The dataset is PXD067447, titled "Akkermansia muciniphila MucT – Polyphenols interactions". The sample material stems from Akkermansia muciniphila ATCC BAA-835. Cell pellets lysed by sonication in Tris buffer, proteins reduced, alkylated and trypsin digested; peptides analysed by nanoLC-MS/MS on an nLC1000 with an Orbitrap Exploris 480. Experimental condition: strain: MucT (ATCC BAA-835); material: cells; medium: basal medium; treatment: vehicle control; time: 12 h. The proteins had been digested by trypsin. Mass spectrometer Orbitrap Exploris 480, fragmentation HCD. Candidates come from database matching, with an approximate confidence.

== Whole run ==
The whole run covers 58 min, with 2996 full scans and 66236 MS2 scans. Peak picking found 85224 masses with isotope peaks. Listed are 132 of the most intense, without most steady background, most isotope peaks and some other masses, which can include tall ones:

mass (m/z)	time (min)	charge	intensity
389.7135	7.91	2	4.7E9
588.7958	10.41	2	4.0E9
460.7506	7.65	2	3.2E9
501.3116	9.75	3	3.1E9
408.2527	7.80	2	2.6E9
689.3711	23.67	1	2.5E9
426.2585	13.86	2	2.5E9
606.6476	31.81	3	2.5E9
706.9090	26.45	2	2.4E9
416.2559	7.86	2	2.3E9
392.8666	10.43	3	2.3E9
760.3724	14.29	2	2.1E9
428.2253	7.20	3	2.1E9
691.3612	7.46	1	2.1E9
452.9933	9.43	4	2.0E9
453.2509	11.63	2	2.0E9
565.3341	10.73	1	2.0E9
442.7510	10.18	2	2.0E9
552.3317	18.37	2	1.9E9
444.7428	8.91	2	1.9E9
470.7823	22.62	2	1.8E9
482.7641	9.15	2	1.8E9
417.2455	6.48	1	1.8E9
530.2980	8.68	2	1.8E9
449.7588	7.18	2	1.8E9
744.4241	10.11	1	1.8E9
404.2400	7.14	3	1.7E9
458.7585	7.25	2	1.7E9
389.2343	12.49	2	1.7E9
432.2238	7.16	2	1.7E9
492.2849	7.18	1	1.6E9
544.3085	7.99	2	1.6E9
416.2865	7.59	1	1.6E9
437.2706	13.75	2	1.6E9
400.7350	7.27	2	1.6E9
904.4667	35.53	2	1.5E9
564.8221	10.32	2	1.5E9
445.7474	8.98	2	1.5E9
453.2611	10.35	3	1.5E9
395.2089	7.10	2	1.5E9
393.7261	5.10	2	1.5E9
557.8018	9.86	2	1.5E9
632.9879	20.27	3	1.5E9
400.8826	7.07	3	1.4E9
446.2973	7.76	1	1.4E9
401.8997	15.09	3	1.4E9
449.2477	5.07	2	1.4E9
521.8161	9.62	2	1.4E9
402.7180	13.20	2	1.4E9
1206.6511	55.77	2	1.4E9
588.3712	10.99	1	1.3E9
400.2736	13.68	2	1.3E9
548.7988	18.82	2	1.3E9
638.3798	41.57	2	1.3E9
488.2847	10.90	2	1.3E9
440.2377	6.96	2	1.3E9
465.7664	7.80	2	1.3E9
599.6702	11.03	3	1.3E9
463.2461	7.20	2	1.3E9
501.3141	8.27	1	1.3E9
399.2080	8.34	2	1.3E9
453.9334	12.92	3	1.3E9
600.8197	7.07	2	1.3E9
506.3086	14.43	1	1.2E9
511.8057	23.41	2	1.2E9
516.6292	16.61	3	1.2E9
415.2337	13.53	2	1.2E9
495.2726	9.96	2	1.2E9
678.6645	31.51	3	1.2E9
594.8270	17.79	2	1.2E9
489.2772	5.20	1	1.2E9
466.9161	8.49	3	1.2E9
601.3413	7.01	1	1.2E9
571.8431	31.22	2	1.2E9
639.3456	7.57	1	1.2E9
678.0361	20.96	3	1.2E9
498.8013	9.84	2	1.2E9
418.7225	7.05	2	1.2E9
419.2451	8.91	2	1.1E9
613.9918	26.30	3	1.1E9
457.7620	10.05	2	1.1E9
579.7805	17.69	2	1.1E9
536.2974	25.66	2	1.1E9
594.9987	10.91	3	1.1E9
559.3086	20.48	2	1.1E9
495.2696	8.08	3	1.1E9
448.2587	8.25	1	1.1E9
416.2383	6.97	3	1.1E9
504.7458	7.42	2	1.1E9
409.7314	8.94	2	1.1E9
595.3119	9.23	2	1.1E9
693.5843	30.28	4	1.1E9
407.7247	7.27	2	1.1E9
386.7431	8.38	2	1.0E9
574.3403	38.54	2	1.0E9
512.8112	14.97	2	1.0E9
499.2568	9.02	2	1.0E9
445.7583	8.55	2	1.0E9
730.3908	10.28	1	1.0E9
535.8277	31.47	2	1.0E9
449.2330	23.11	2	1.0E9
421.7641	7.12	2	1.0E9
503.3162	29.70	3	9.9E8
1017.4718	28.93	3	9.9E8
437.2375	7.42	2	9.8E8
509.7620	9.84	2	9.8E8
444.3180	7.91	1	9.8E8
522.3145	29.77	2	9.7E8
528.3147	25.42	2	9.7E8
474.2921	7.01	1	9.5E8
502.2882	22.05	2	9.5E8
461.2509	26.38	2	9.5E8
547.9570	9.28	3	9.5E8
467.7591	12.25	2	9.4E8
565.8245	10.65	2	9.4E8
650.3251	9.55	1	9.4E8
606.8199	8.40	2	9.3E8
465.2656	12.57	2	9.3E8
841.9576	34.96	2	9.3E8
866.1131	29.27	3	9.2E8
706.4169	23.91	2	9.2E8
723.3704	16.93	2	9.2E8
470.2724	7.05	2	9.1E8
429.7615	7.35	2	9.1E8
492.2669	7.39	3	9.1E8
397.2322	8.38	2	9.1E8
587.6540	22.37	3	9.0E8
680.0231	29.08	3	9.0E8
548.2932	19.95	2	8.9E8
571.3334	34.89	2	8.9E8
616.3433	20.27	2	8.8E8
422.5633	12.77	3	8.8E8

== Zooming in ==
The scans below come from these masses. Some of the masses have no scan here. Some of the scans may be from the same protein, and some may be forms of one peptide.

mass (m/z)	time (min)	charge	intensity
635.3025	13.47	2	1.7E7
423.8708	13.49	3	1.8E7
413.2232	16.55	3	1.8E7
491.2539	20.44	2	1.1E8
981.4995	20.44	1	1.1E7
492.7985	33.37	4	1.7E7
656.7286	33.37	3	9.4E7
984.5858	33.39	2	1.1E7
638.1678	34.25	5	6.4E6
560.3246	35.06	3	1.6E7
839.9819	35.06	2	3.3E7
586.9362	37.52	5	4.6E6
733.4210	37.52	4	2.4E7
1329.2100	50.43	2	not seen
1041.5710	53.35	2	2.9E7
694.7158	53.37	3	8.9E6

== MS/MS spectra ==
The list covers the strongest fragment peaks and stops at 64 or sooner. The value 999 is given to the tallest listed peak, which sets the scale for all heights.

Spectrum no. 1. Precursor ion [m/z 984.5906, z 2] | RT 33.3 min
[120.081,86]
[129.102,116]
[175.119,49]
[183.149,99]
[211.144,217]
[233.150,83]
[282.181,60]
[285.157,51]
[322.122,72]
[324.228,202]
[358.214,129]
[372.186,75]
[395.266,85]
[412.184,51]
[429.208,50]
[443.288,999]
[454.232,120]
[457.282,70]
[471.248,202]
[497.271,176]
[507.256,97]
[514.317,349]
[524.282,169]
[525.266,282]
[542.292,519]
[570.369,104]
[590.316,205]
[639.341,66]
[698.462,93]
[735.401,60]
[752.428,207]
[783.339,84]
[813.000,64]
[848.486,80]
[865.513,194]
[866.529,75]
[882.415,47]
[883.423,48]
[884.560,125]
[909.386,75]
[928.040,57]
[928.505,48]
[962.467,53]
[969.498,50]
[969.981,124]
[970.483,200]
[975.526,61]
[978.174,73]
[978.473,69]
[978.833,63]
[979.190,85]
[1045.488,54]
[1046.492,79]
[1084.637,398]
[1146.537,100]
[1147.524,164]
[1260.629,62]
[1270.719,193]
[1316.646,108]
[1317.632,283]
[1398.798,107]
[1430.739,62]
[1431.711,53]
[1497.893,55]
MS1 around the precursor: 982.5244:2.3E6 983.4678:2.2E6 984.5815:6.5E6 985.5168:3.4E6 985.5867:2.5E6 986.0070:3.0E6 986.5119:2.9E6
Ion assignments: y6 590.316, y11 1084.637, y12 +W 1270.719, y13 +K 1398.798, y14 +V 1497.893, y17(2+) +PFI 928.040, b2 +IP 211.144, b3 +F 358.214, b5 +IV 570.369, b6 +K 698.462, y1-18 129.102, b7-18 866.529, a2 183.149, internal-PFIV 457.282, immonium F 120.081
Interpretation: IPFIVKWPGVIKPGTTSK
Est. probability: 90%
Source protein: Sulfatase (Amuc_0121, B2ULS2)

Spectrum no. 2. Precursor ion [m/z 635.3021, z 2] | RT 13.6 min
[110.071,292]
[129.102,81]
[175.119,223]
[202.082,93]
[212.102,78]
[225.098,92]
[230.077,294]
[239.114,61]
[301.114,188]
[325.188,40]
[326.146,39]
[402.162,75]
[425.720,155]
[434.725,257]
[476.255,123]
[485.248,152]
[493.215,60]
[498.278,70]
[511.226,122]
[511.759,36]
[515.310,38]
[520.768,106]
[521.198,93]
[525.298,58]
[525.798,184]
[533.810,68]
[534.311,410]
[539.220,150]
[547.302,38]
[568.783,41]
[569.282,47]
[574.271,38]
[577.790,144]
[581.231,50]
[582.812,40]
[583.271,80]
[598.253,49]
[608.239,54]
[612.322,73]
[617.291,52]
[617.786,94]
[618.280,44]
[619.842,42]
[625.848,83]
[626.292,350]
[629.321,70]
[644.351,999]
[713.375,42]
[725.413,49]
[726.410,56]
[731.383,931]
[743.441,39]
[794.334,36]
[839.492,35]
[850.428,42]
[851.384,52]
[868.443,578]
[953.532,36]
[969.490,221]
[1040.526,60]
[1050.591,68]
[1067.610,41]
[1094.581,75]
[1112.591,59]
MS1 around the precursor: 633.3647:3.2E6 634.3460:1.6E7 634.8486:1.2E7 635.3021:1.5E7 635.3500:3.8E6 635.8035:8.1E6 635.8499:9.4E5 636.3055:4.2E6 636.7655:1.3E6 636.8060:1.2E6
Ion assignments: y1 +R 175.119, y5 547.302, y6 +P 644.351, y7 +S 731.383, y8 +H 868.443, y8(2+) 434.725, y9 +T 969.490, y9(2+) 485.248, y10 +A 1040.526, y10(2+) 520.768, y11(2+) +N 577.790, b2 +DN 230.077, b3 +A 301.114, b4 +T 402.162, b5 +H 539.220, y7-18 713.375, y8-18 850.428, y8-18(2+) 425.720, y10-18(2+) 511.759, y11-18(2+) 568.783, b6-18 608.239, a2 202.082, a5 511.226, prec-18(2+) 626.292, internal-HS 225.098, internal-TH 239.114, internal-THS 326.146, immonium H 110.071, y11-18(2+) iso1 569.282
Interpretation: DNATHSPAGPFR
Est. probability: 99%
Source protein: Sulfatase (Amuc_0121, B2ULS2)

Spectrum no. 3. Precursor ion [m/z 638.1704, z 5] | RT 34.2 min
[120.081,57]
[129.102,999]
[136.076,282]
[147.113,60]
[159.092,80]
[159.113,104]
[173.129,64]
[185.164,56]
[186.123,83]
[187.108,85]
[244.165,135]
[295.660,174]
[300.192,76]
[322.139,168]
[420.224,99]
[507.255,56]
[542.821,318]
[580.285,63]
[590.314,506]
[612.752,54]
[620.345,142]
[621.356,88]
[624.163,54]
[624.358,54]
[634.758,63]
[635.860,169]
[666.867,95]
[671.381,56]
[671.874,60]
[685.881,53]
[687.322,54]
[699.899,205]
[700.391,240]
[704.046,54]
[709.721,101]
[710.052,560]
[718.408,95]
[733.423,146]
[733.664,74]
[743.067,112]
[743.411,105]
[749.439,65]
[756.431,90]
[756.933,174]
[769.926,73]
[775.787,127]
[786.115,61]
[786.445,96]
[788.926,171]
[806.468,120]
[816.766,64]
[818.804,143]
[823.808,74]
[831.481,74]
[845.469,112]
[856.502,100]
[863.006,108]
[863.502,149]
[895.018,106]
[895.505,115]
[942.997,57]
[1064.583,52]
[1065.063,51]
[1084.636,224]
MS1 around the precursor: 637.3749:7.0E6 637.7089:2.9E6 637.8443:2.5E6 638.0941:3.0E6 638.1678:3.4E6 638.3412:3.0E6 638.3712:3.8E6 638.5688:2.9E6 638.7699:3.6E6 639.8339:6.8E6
Ion assignments: y1 +K 147.113, y6 590.314, y6(2+) 295.660, y7 +K 718.408, y11 1084.636, y11(2+) 542.821, y12(2+) +W 635.860, y14(2+) +VK 749.439, y22(3+) 775.787, y23(3+) +E 818.804, y24(3+) +L 856.502, b4 420.224, b5 +S 507.255, b6 +I 620.345, b7 +L 733.423, b13(2+) 666.867, b15(2+) +PF 788.926, b16(2+) +I 845.469, b22(3+) 786.115, b23(3+) +I 823.808, y1-18 129.102, y3-18(2+) 159.092, y7-18 700.391, b3-18(2+) 120.081, prec-17(5+) 634.758, internal-GK 186.123, immonium Y 136.076, b22(3+) iso1 786.445
Interpretation: AGKYSILEGGSRIPFIVKWPGVIKPGTTSK
Est. probability: 99%
Source protein: Sulfatase (Amuc_0121, B2ULS2)

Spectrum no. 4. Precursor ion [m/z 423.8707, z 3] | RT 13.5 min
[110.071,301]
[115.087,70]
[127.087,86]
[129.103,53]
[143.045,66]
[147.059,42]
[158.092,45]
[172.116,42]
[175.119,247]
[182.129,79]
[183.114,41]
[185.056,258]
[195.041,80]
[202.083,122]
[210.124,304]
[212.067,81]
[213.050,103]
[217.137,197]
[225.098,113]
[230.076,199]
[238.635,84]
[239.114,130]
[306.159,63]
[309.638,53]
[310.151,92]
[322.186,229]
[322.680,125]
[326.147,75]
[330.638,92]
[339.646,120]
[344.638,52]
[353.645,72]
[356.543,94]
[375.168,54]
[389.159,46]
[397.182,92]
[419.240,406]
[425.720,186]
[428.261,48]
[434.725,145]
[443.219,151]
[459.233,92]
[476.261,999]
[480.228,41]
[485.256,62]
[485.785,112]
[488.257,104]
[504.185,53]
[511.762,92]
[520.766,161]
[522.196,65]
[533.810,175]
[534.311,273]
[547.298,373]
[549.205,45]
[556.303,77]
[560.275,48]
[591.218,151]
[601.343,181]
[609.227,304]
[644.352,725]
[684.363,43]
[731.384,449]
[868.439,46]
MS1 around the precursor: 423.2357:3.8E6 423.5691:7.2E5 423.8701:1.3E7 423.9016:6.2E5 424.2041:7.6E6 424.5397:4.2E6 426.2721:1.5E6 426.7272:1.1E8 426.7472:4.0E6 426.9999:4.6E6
The same neutral mass as scan 2, in a different charge state and at about the same time. Recurring here: scan 2's b2, y1, y5, y6, y7, y8, y8(2+) and y10(2+).
Ion assignments: y1 +R 175.119, y2 +F 322.186, y3 +P 419.240, y3(2+) 210.124, y4 +G 476.261, y4(2+) 238.635, y5 +A 547.298, y6 +P 644.352, y6(2+) 322.680, y7 +S 731.384, y8 +H 868.439, y8(2+) 434.725, y10(2+) +AT 520.766, b2 +DN 230.076, y1-17 158.092, y4-17 459.233, y8-18(2+) 425.720, y10-18(2+) 511.762, b2-18 212.067, b2-17 213.050, b5-17 522.196, b6-17 609.227, b7-17(2+) 353.645, b8-17(2+) 389.159, a2 202.083, internal-HS 225.098, internal-TH 239.114, internal-ATH 310.151, internal-THS 326.147, internal-ATHS 397.182, immonium H 110.071
Interpretation: DNATHSPAGPFR
Est. probability: 99%
Source protein: Sulfatase (Amuc_0121, B2ULS2)

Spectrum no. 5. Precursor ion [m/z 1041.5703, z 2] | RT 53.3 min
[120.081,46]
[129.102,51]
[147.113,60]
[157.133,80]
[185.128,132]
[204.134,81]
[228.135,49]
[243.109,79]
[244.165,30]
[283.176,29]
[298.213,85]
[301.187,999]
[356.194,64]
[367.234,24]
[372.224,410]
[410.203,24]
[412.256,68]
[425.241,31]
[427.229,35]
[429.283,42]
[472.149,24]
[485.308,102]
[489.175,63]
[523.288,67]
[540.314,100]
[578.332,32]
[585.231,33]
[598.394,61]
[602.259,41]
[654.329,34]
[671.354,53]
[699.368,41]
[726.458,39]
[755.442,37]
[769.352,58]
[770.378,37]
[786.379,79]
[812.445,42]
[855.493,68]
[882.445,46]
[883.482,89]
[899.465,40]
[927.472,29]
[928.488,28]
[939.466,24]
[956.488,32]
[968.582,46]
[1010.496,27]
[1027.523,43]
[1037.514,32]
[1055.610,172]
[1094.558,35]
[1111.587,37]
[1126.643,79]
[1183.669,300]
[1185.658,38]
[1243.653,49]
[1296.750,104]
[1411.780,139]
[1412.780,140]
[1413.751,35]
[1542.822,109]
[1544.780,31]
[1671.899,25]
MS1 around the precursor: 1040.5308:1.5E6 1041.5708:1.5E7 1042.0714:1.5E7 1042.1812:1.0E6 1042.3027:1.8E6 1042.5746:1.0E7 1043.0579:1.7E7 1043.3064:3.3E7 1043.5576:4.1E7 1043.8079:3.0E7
Ion assignments: y1 +K 147.113, y2 +G 204.134, y3 +P 301.187, y4 +A 372.224, y5 +L 485.308, y6 +L 598.394, y8 +EQ 855.493, y9 +L 968.582, y10 +S 1055.610, y11 +A 1126.643, y12 +G 1183.669, y13 +L 1296.750, y14 +D 1411.780, y15 +M 1542.822, b2 +AL 185.128, b3 +L 298.213, b4 +N 412.256, b5 +Q 540.314, b6 +M 671.354, b7 +D 786.379, b8 +L 899.465, b9 +G 956.488, b10 +A 1027.523, y1-18 129.102, y3-18 283.176, b5-17 523.288, b6-17 654.329, b7-17 769.352, b8-17 882.445, b9-17 939.466, b10-17 1010.496, a2 157.133, a9 928.488, internal-LN 228.135, internal-NQ 243.109, internal-LNQ 356.194, internal-NQMD 489.175, y14 iso1 1412.780
Interpretation: ALLNQMDLGASLEQLLAPGK
Est. probability: 99%
Source protein: Sulfatase (Amuc_0121, B2ULS2)

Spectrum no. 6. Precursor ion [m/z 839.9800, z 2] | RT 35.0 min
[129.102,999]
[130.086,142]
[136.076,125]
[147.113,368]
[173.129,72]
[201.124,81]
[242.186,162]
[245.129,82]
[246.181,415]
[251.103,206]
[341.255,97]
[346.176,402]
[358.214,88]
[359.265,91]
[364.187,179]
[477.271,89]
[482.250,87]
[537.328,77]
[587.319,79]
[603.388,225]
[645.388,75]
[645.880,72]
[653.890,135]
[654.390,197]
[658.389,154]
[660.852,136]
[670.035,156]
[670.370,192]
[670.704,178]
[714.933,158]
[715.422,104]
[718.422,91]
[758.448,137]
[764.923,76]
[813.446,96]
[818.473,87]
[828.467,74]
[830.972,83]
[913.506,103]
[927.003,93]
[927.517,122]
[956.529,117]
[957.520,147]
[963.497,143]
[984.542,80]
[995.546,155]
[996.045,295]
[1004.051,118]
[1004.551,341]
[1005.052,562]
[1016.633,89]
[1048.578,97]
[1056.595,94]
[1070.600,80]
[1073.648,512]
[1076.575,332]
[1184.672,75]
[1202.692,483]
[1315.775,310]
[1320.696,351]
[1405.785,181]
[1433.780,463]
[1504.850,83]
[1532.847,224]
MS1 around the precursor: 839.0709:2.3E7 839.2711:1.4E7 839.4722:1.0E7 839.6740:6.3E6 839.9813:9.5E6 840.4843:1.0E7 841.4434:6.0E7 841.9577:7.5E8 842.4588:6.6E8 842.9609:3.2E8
Ion assignments: y1 +K 147.113, y2 +V 246.181, y3 +I 359.265, y5 +PF 603.388, y9 1016.633, y10 +G 1073.648, y10(2+) 537.328, y11 +E 1202.692, y12 +L 1315.775, y12(2+) 658.389, y13(2+) +I 714.933, y14(2+) +S 758.448, b2 +YS 251.103, b3 +I 364.187, b4 +L 477.271, b9 963.497, b9(2+) 482.250, b10 +I 1076.575, b11(2+) +P 587.319, b12 +F 1320.696, b12(2+) 660.852, b13 +I 1433.780, b14 +V 1532.847, y1-18 129.102, y1-17 130.086, y3-18 341.255, y11-18 1184.672, b3-18 346.176, a10 1048.578, a13 1405.785, a14 1504.850, prec-18(2+) 830.972, internal-SI-28 173.129, internal-SI 201.124, internal-PF 245.129, internal-IPF 358.214, immonium Y 136.076
Interpretation: YSILEGGSRIPFIVK
Est. probability: 99%
Source protein: Sulfatase (Amuc_0121, B2ULS2)

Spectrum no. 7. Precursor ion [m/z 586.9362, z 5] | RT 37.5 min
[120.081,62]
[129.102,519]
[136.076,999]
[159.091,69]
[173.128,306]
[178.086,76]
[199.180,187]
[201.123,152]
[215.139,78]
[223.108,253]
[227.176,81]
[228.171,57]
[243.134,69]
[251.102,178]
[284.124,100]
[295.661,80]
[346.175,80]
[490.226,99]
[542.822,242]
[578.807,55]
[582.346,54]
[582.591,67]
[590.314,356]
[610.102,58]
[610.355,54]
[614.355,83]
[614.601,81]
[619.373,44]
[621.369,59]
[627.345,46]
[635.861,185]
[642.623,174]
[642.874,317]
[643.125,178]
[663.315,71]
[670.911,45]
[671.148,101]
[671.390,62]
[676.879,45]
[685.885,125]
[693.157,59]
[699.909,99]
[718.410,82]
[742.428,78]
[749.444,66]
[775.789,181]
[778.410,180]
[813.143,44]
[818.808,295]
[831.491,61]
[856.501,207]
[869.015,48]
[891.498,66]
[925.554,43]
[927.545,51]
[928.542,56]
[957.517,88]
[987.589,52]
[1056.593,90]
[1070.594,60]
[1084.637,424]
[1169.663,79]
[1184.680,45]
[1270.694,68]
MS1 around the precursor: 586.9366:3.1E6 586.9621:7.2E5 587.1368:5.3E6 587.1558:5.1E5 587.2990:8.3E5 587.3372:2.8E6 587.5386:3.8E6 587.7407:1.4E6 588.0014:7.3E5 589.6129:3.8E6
Relative to scan 3, the neutral mass is about 256.17 Da lighter. The peaks in common include that scan's y7, y11, y11(2+), y12(2+), y14(2+), y22(3+), y23(3+) and y24(3+).
Ion assignments: y6 590.314, y6(2+) 295.661, y7 +K 718.410, y8 +I 831.491, y10 +GV 987.589, y11 +P 1084.637, y11(2+) 542.822, y12(2+) +W 635.861, y13(2+) +K 699.909, y14(2+) +V 749.444, y22(3+) 775.789, y23(3+) +E 818.808, y24(3+) +L 856.501, b2 +YS 251.102, y1-18 129.102, y12-17(2+) 627.345, b3-18 346.175, b11-17(2+) 578.807, a2 223.108, internal-SI-28 173.128, internal-IL-28 199.180, internal-SI 201.123, internal-LE-28 215.139, internal-IL 227.176, internal-VK 228.171, internal-LE 243.134, immonium F 120.081, immonium Y 136.076, immonium W 159.091
Interpretation: YSILEGGSRIPFIVKWPGVIKPGTTSK
Est. probability: 90%
Source protein: Sulfatase (Amuc_0121, B2ULS2)

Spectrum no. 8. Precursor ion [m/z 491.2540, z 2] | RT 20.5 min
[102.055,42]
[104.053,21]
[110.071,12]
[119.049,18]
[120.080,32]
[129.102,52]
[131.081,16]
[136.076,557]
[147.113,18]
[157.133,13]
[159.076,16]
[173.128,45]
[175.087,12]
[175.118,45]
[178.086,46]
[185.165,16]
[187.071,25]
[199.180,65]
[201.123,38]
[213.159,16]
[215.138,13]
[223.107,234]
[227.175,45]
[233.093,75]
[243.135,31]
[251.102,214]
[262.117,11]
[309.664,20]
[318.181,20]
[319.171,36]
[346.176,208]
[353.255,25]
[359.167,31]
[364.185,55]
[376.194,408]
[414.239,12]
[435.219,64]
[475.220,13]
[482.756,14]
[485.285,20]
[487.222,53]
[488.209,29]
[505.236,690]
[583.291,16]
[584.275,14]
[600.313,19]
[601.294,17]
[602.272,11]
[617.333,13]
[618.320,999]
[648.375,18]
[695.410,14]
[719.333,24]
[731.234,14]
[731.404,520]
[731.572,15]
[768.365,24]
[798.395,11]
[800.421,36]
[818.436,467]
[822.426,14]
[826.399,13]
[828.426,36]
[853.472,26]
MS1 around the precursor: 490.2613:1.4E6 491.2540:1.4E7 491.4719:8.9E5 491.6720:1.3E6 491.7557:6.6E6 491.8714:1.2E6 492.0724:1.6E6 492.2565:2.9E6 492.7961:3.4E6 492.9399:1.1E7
Against scan 6, the neutral mass is about 697.45 Da lighter. Shared peaks include that scan's b2 and b3. Moved by the same mass, divided by the ion's charge: that scan's y10 to 376.194 (y4 here), y11 to 505.236 (y5 here), y12 to 618.320 (y6 here), y12(2+) to 309.664 (y6(2+) here).
Ion assignments: y1 +R 175.118, y3 +GS 319.171, y4 +G 376.194, y5 +E 505.236, y6 +L 618.320, y6(2+) 309.664, y7 +I 731.404, y8 +S 818.436, b2 +YS 251.102, b3 +I 364.185, y4-17 359.167, y5-18 487.222, y5-17 488.209, y6-18 600.313, y6-17 601.294, y8-18 800.421, b2-18 233.093, b3-18 346.176, a2 223.107, internal-EG-28 159.076, internal-SI-28 173.128, internal-EG 187.071, internal-IL-28 199.180, internal-SI 201.123, internal-LE-28 215.138, internal-IL 227.175, internal-LE 243.135, immonium E 102.055, immonium Y 136.076
Interpretation: YSILEGGSR
Est. probability: 99%
Source protein: Sulfatase (Amuc_0121, B2ULS2)

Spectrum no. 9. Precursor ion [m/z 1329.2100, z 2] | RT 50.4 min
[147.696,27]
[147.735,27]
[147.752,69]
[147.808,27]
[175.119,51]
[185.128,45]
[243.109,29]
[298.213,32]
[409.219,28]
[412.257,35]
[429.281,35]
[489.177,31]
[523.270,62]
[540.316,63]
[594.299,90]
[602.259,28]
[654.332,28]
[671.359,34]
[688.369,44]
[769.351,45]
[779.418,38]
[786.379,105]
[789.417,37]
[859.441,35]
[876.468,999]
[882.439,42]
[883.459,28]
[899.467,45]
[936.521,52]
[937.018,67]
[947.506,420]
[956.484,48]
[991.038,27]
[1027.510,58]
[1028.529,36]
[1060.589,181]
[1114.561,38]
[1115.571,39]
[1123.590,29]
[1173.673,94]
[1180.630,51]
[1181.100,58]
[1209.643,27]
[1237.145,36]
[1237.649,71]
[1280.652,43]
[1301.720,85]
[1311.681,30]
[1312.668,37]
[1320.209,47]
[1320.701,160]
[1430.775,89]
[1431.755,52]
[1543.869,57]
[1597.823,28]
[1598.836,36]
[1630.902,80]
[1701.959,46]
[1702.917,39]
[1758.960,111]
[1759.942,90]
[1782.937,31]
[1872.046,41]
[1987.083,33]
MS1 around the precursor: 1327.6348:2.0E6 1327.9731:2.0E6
Against scan 5, this peptide measures about 575.28 Da heavier. The peaks in common include scan 5's b3, b4, b5, b6, b7, b8, b9 and b10. Shifted by that mass: that scan's y2 to 779.418 (y7 here), y3 to 876.468 (y8 here), y4 to 947.506 (y9 here), y5 to 1060.589 (y10 here), y6 to 1173.673 (y11 here).
Ion assignments: y1 +R 175.119, y3 +SF 409.219, y4 +N 523.270, y5 +A 594.299, y7 +GK 779.418, y8 +P 876.468, y9 +A 947.506, y10 +L 1060.589, y11 +L 1173.673, y12 +Q 1301.720, y13 +E 1430.775, y14 +L 1543.869, y15 +S 1630.902, y16 +A 1701.959, y17 +G 1758.960, y18 +L 1872.046, y18(2+) 936.521, y19 +D 1987.083, y21(2+) +QM 1123.590, y23(2+) +LN 1237.145, b2 +AL 185.128, b3 +L 298.213, b4 +N 412.257, b5 +Q 540.316, b6 +M 671.359, b7 +D 786.379, b8 +L 899.467, b9 +G 956.484, b10 +A 1027.510, b11 +S 1114.561, b15 1597.823, y8-17 859.441, b6-17 654.332, b7-17 769.351, b8-17 882.439, b12-18 1209.643, prec-18(2+) 1320.209, prec-17(2+) 1320.701, internal-NQ 243.109, internal-NQMD 489.177, y18(2+) iso1 937.018, b11 iso1 1115.571, y23(2+) iso1 1237.649, b15 iso1 1598.836
Interpretation: ALLNQMDLGASLEQLLAPGKANSFR
Est. probability: 99%
Source protein: Sulfatase (Amuc_0121, B2ULS2)

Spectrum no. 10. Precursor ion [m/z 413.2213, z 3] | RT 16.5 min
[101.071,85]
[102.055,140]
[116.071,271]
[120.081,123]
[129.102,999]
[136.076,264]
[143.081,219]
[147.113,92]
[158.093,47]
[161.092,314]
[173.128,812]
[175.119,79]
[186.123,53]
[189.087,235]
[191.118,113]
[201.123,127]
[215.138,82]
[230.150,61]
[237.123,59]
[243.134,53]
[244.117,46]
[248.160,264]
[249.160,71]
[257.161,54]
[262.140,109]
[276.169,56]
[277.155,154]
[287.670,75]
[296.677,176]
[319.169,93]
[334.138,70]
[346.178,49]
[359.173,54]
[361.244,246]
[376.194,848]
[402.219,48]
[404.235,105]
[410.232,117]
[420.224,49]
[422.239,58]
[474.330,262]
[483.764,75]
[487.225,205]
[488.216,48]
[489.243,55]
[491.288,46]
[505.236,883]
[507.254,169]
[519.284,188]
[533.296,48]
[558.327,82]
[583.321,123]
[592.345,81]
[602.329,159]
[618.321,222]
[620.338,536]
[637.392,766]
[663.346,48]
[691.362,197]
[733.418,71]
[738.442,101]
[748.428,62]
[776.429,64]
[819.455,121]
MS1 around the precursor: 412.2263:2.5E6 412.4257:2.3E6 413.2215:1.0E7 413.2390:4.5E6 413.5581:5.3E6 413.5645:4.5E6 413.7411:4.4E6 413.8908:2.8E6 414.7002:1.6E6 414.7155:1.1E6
Against scan 8, the neutral mass is about 256.15 Da heavier. The peaks in common include that scan's y1, y3, y4, y5 and y6. Shifted by that mass: that scan's b2 to 507.254 (b5 here), b3 to 620.338 (b6 here).
Ion assignments: y1 +R 175.119, y3 +GS 319.169, y4 +G 376.194, y5 +E 505.236, y6 +L 618.321, b3 +AGK 257.161, b4 +Y 420.224, b5 +S 507.254, b6 +I 620.338, b7 +L 733.418, y1-17 158.093, y5-18 487.225, y5-17 488.216, y5-18(2+) 244.117, b3-18(2+) 120.081, b4-18 402.219, b5-18 489.243, b6-18 602.329, a2 101.071, a6 592.345, immonium E 102.055, immonium Y 136.076
Interpretation: AGKYSILEGGSR
Est. probability: 99%
Source protein: Sulfatase (Amuc_0121, B2ULS2)
Looks chimeric with: STYLITK/2 at m/z 413.24, with y1 147.113, b2 189.087, y2 248.160, y3 361.244, y4 474.330, y5 637.392, y6 738.442

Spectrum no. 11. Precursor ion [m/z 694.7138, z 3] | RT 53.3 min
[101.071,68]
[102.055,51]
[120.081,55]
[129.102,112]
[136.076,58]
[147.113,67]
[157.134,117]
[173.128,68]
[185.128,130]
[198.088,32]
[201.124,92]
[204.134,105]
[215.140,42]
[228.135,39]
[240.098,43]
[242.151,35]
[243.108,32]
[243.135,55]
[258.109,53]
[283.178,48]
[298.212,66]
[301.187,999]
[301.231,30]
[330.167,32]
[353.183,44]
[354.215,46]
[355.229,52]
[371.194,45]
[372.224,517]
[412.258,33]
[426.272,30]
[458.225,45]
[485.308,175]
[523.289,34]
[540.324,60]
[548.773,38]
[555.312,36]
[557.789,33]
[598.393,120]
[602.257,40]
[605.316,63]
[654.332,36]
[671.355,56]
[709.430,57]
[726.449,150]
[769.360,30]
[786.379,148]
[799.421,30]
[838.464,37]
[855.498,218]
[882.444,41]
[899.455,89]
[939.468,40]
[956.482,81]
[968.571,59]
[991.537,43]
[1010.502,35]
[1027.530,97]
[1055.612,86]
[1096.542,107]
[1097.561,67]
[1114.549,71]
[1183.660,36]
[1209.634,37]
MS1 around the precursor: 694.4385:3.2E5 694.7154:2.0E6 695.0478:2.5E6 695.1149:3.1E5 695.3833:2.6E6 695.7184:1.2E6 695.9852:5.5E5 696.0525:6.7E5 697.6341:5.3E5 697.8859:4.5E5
The same neutral mass as scan 5, at another charge and at about the same time. Shared peaks include that scan's y3, y4, y5, y6, y8, y9, y10 and y12.
Ion assignments: y1 +K 147.113, y2 +G 204.134, y3 +P 301.187, y4 +A 372.224, y5 +L 485.308, y6 +L 598.393, y7 +Q 726.449, y8 +E 855.498, y9 +L 968.571, y10 +S 1055.612, y12 +GA 1183.660, b2 +AL 185.128, b3 +L 298.212, b4 +N 412.258, b5 +Q 540.324, b6 +M 671.355, b7 +D 786.379, b8 +L 899.455, b9 +G 956.482, b10 +A 1027.530, b11 +S 1114.549, y1-18 129.102, y3-18 283.178, y4-18 354.215, y7-17 709.430, y8-17 838.464, y11-17(2+) 555.312, b5-17 523.289, b6-17 654.332, b7-17 769.360, b8-17 882.444, b9-17 939.468, b10-17 1010.502, b11-18 1096.542, b12-18 1209.634, a2 157.134, internal-SL-28 173.128, internal-SL 201.124, internal-LE-28 215.140, internal-LN 228.135, internal-EQ-18 240.098, internal-QL 242.151, internal-NQ 243.108, internal-LE 243.135, internal-EQ 258.109, internal-SLE 330.167, internal-LEQ-18 353.183, internal-LEQ 371.194, internal-QLLA 426.272, internal-SLEQ 458.225, immonium Q 101.071, immonium E 102.055
Interpretation: ALLNQMDLGASLEQLLAPGK
Est. probability: 99%
Source protein: Sulfatase (Amuc_0121, B2ULS2)

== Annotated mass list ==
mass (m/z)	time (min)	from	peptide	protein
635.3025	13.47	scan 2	DNATHSPAGPFR	Sulfatase (B2ULS2)
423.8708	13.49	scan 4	DNATHSPAGPFR	Sulfatase (B2ULS2)
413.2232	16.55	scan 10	AGKYSILEGGSR	Sulfatase (B2ULS2)
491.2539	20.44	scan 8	YSILEGGSR	Sulfatase (B2ULS2)
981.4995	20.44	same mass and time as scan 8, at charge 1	YSILEGGSR	Sulfatase (B2ULS2)
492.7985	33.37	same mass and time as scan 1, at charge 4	IPFIVKWPGVIKPGTTSK	Sulfatase (B2ULS2)
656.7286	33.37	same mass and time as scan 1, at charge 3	IPFIVKWPGVIKPGTTSK	Sulfatase (B2ULS2)
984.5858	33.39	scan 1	IPFIVKWPGVIKPGTTSK	Sulfatase (B2ULS2)
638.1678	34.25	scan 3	AGKYSILEGGSRIPFIVKWPGVIKPGTTSK	Sulfatase (B2ULS2)
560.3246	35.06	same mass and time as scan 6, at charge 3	YSILEGGSRIPFIVK	Sulfatase (B2ULS2)
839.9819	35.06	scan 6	YSILEGGSRIPFIVK	Sulfatase (B2ULS2)
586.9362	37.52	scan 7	YSILEGGSRIPFIVKWPGVIKPGTTSK	Sulfatase (B2ULS2)
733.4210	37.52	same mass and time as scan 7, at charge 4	YSILEGGSRIPFIVKWPGVIKPGTTSK	Sulfatase (B2ULS2)
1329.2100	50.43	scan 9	ALLNQMDLGASLEQLLAPGKANSFR	Sulfatase (B2ULS2)
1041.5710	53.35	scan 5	ALLNQMDLGASLEQLLAPGK	Sulfatase (B2ULS2)
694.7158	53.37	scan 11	ALLNQMDLGASLEQLLAPGK	Sulfatase (B2ULS2)

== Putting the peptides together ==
- Scans 1, 2, 3, 4, 5, 6, 7, 8, 9, 10 and 11: 9 peptides of Sulfatase (Amuc_0121, B2ULS2). These scans cover residues 346-412 of its 526 residues.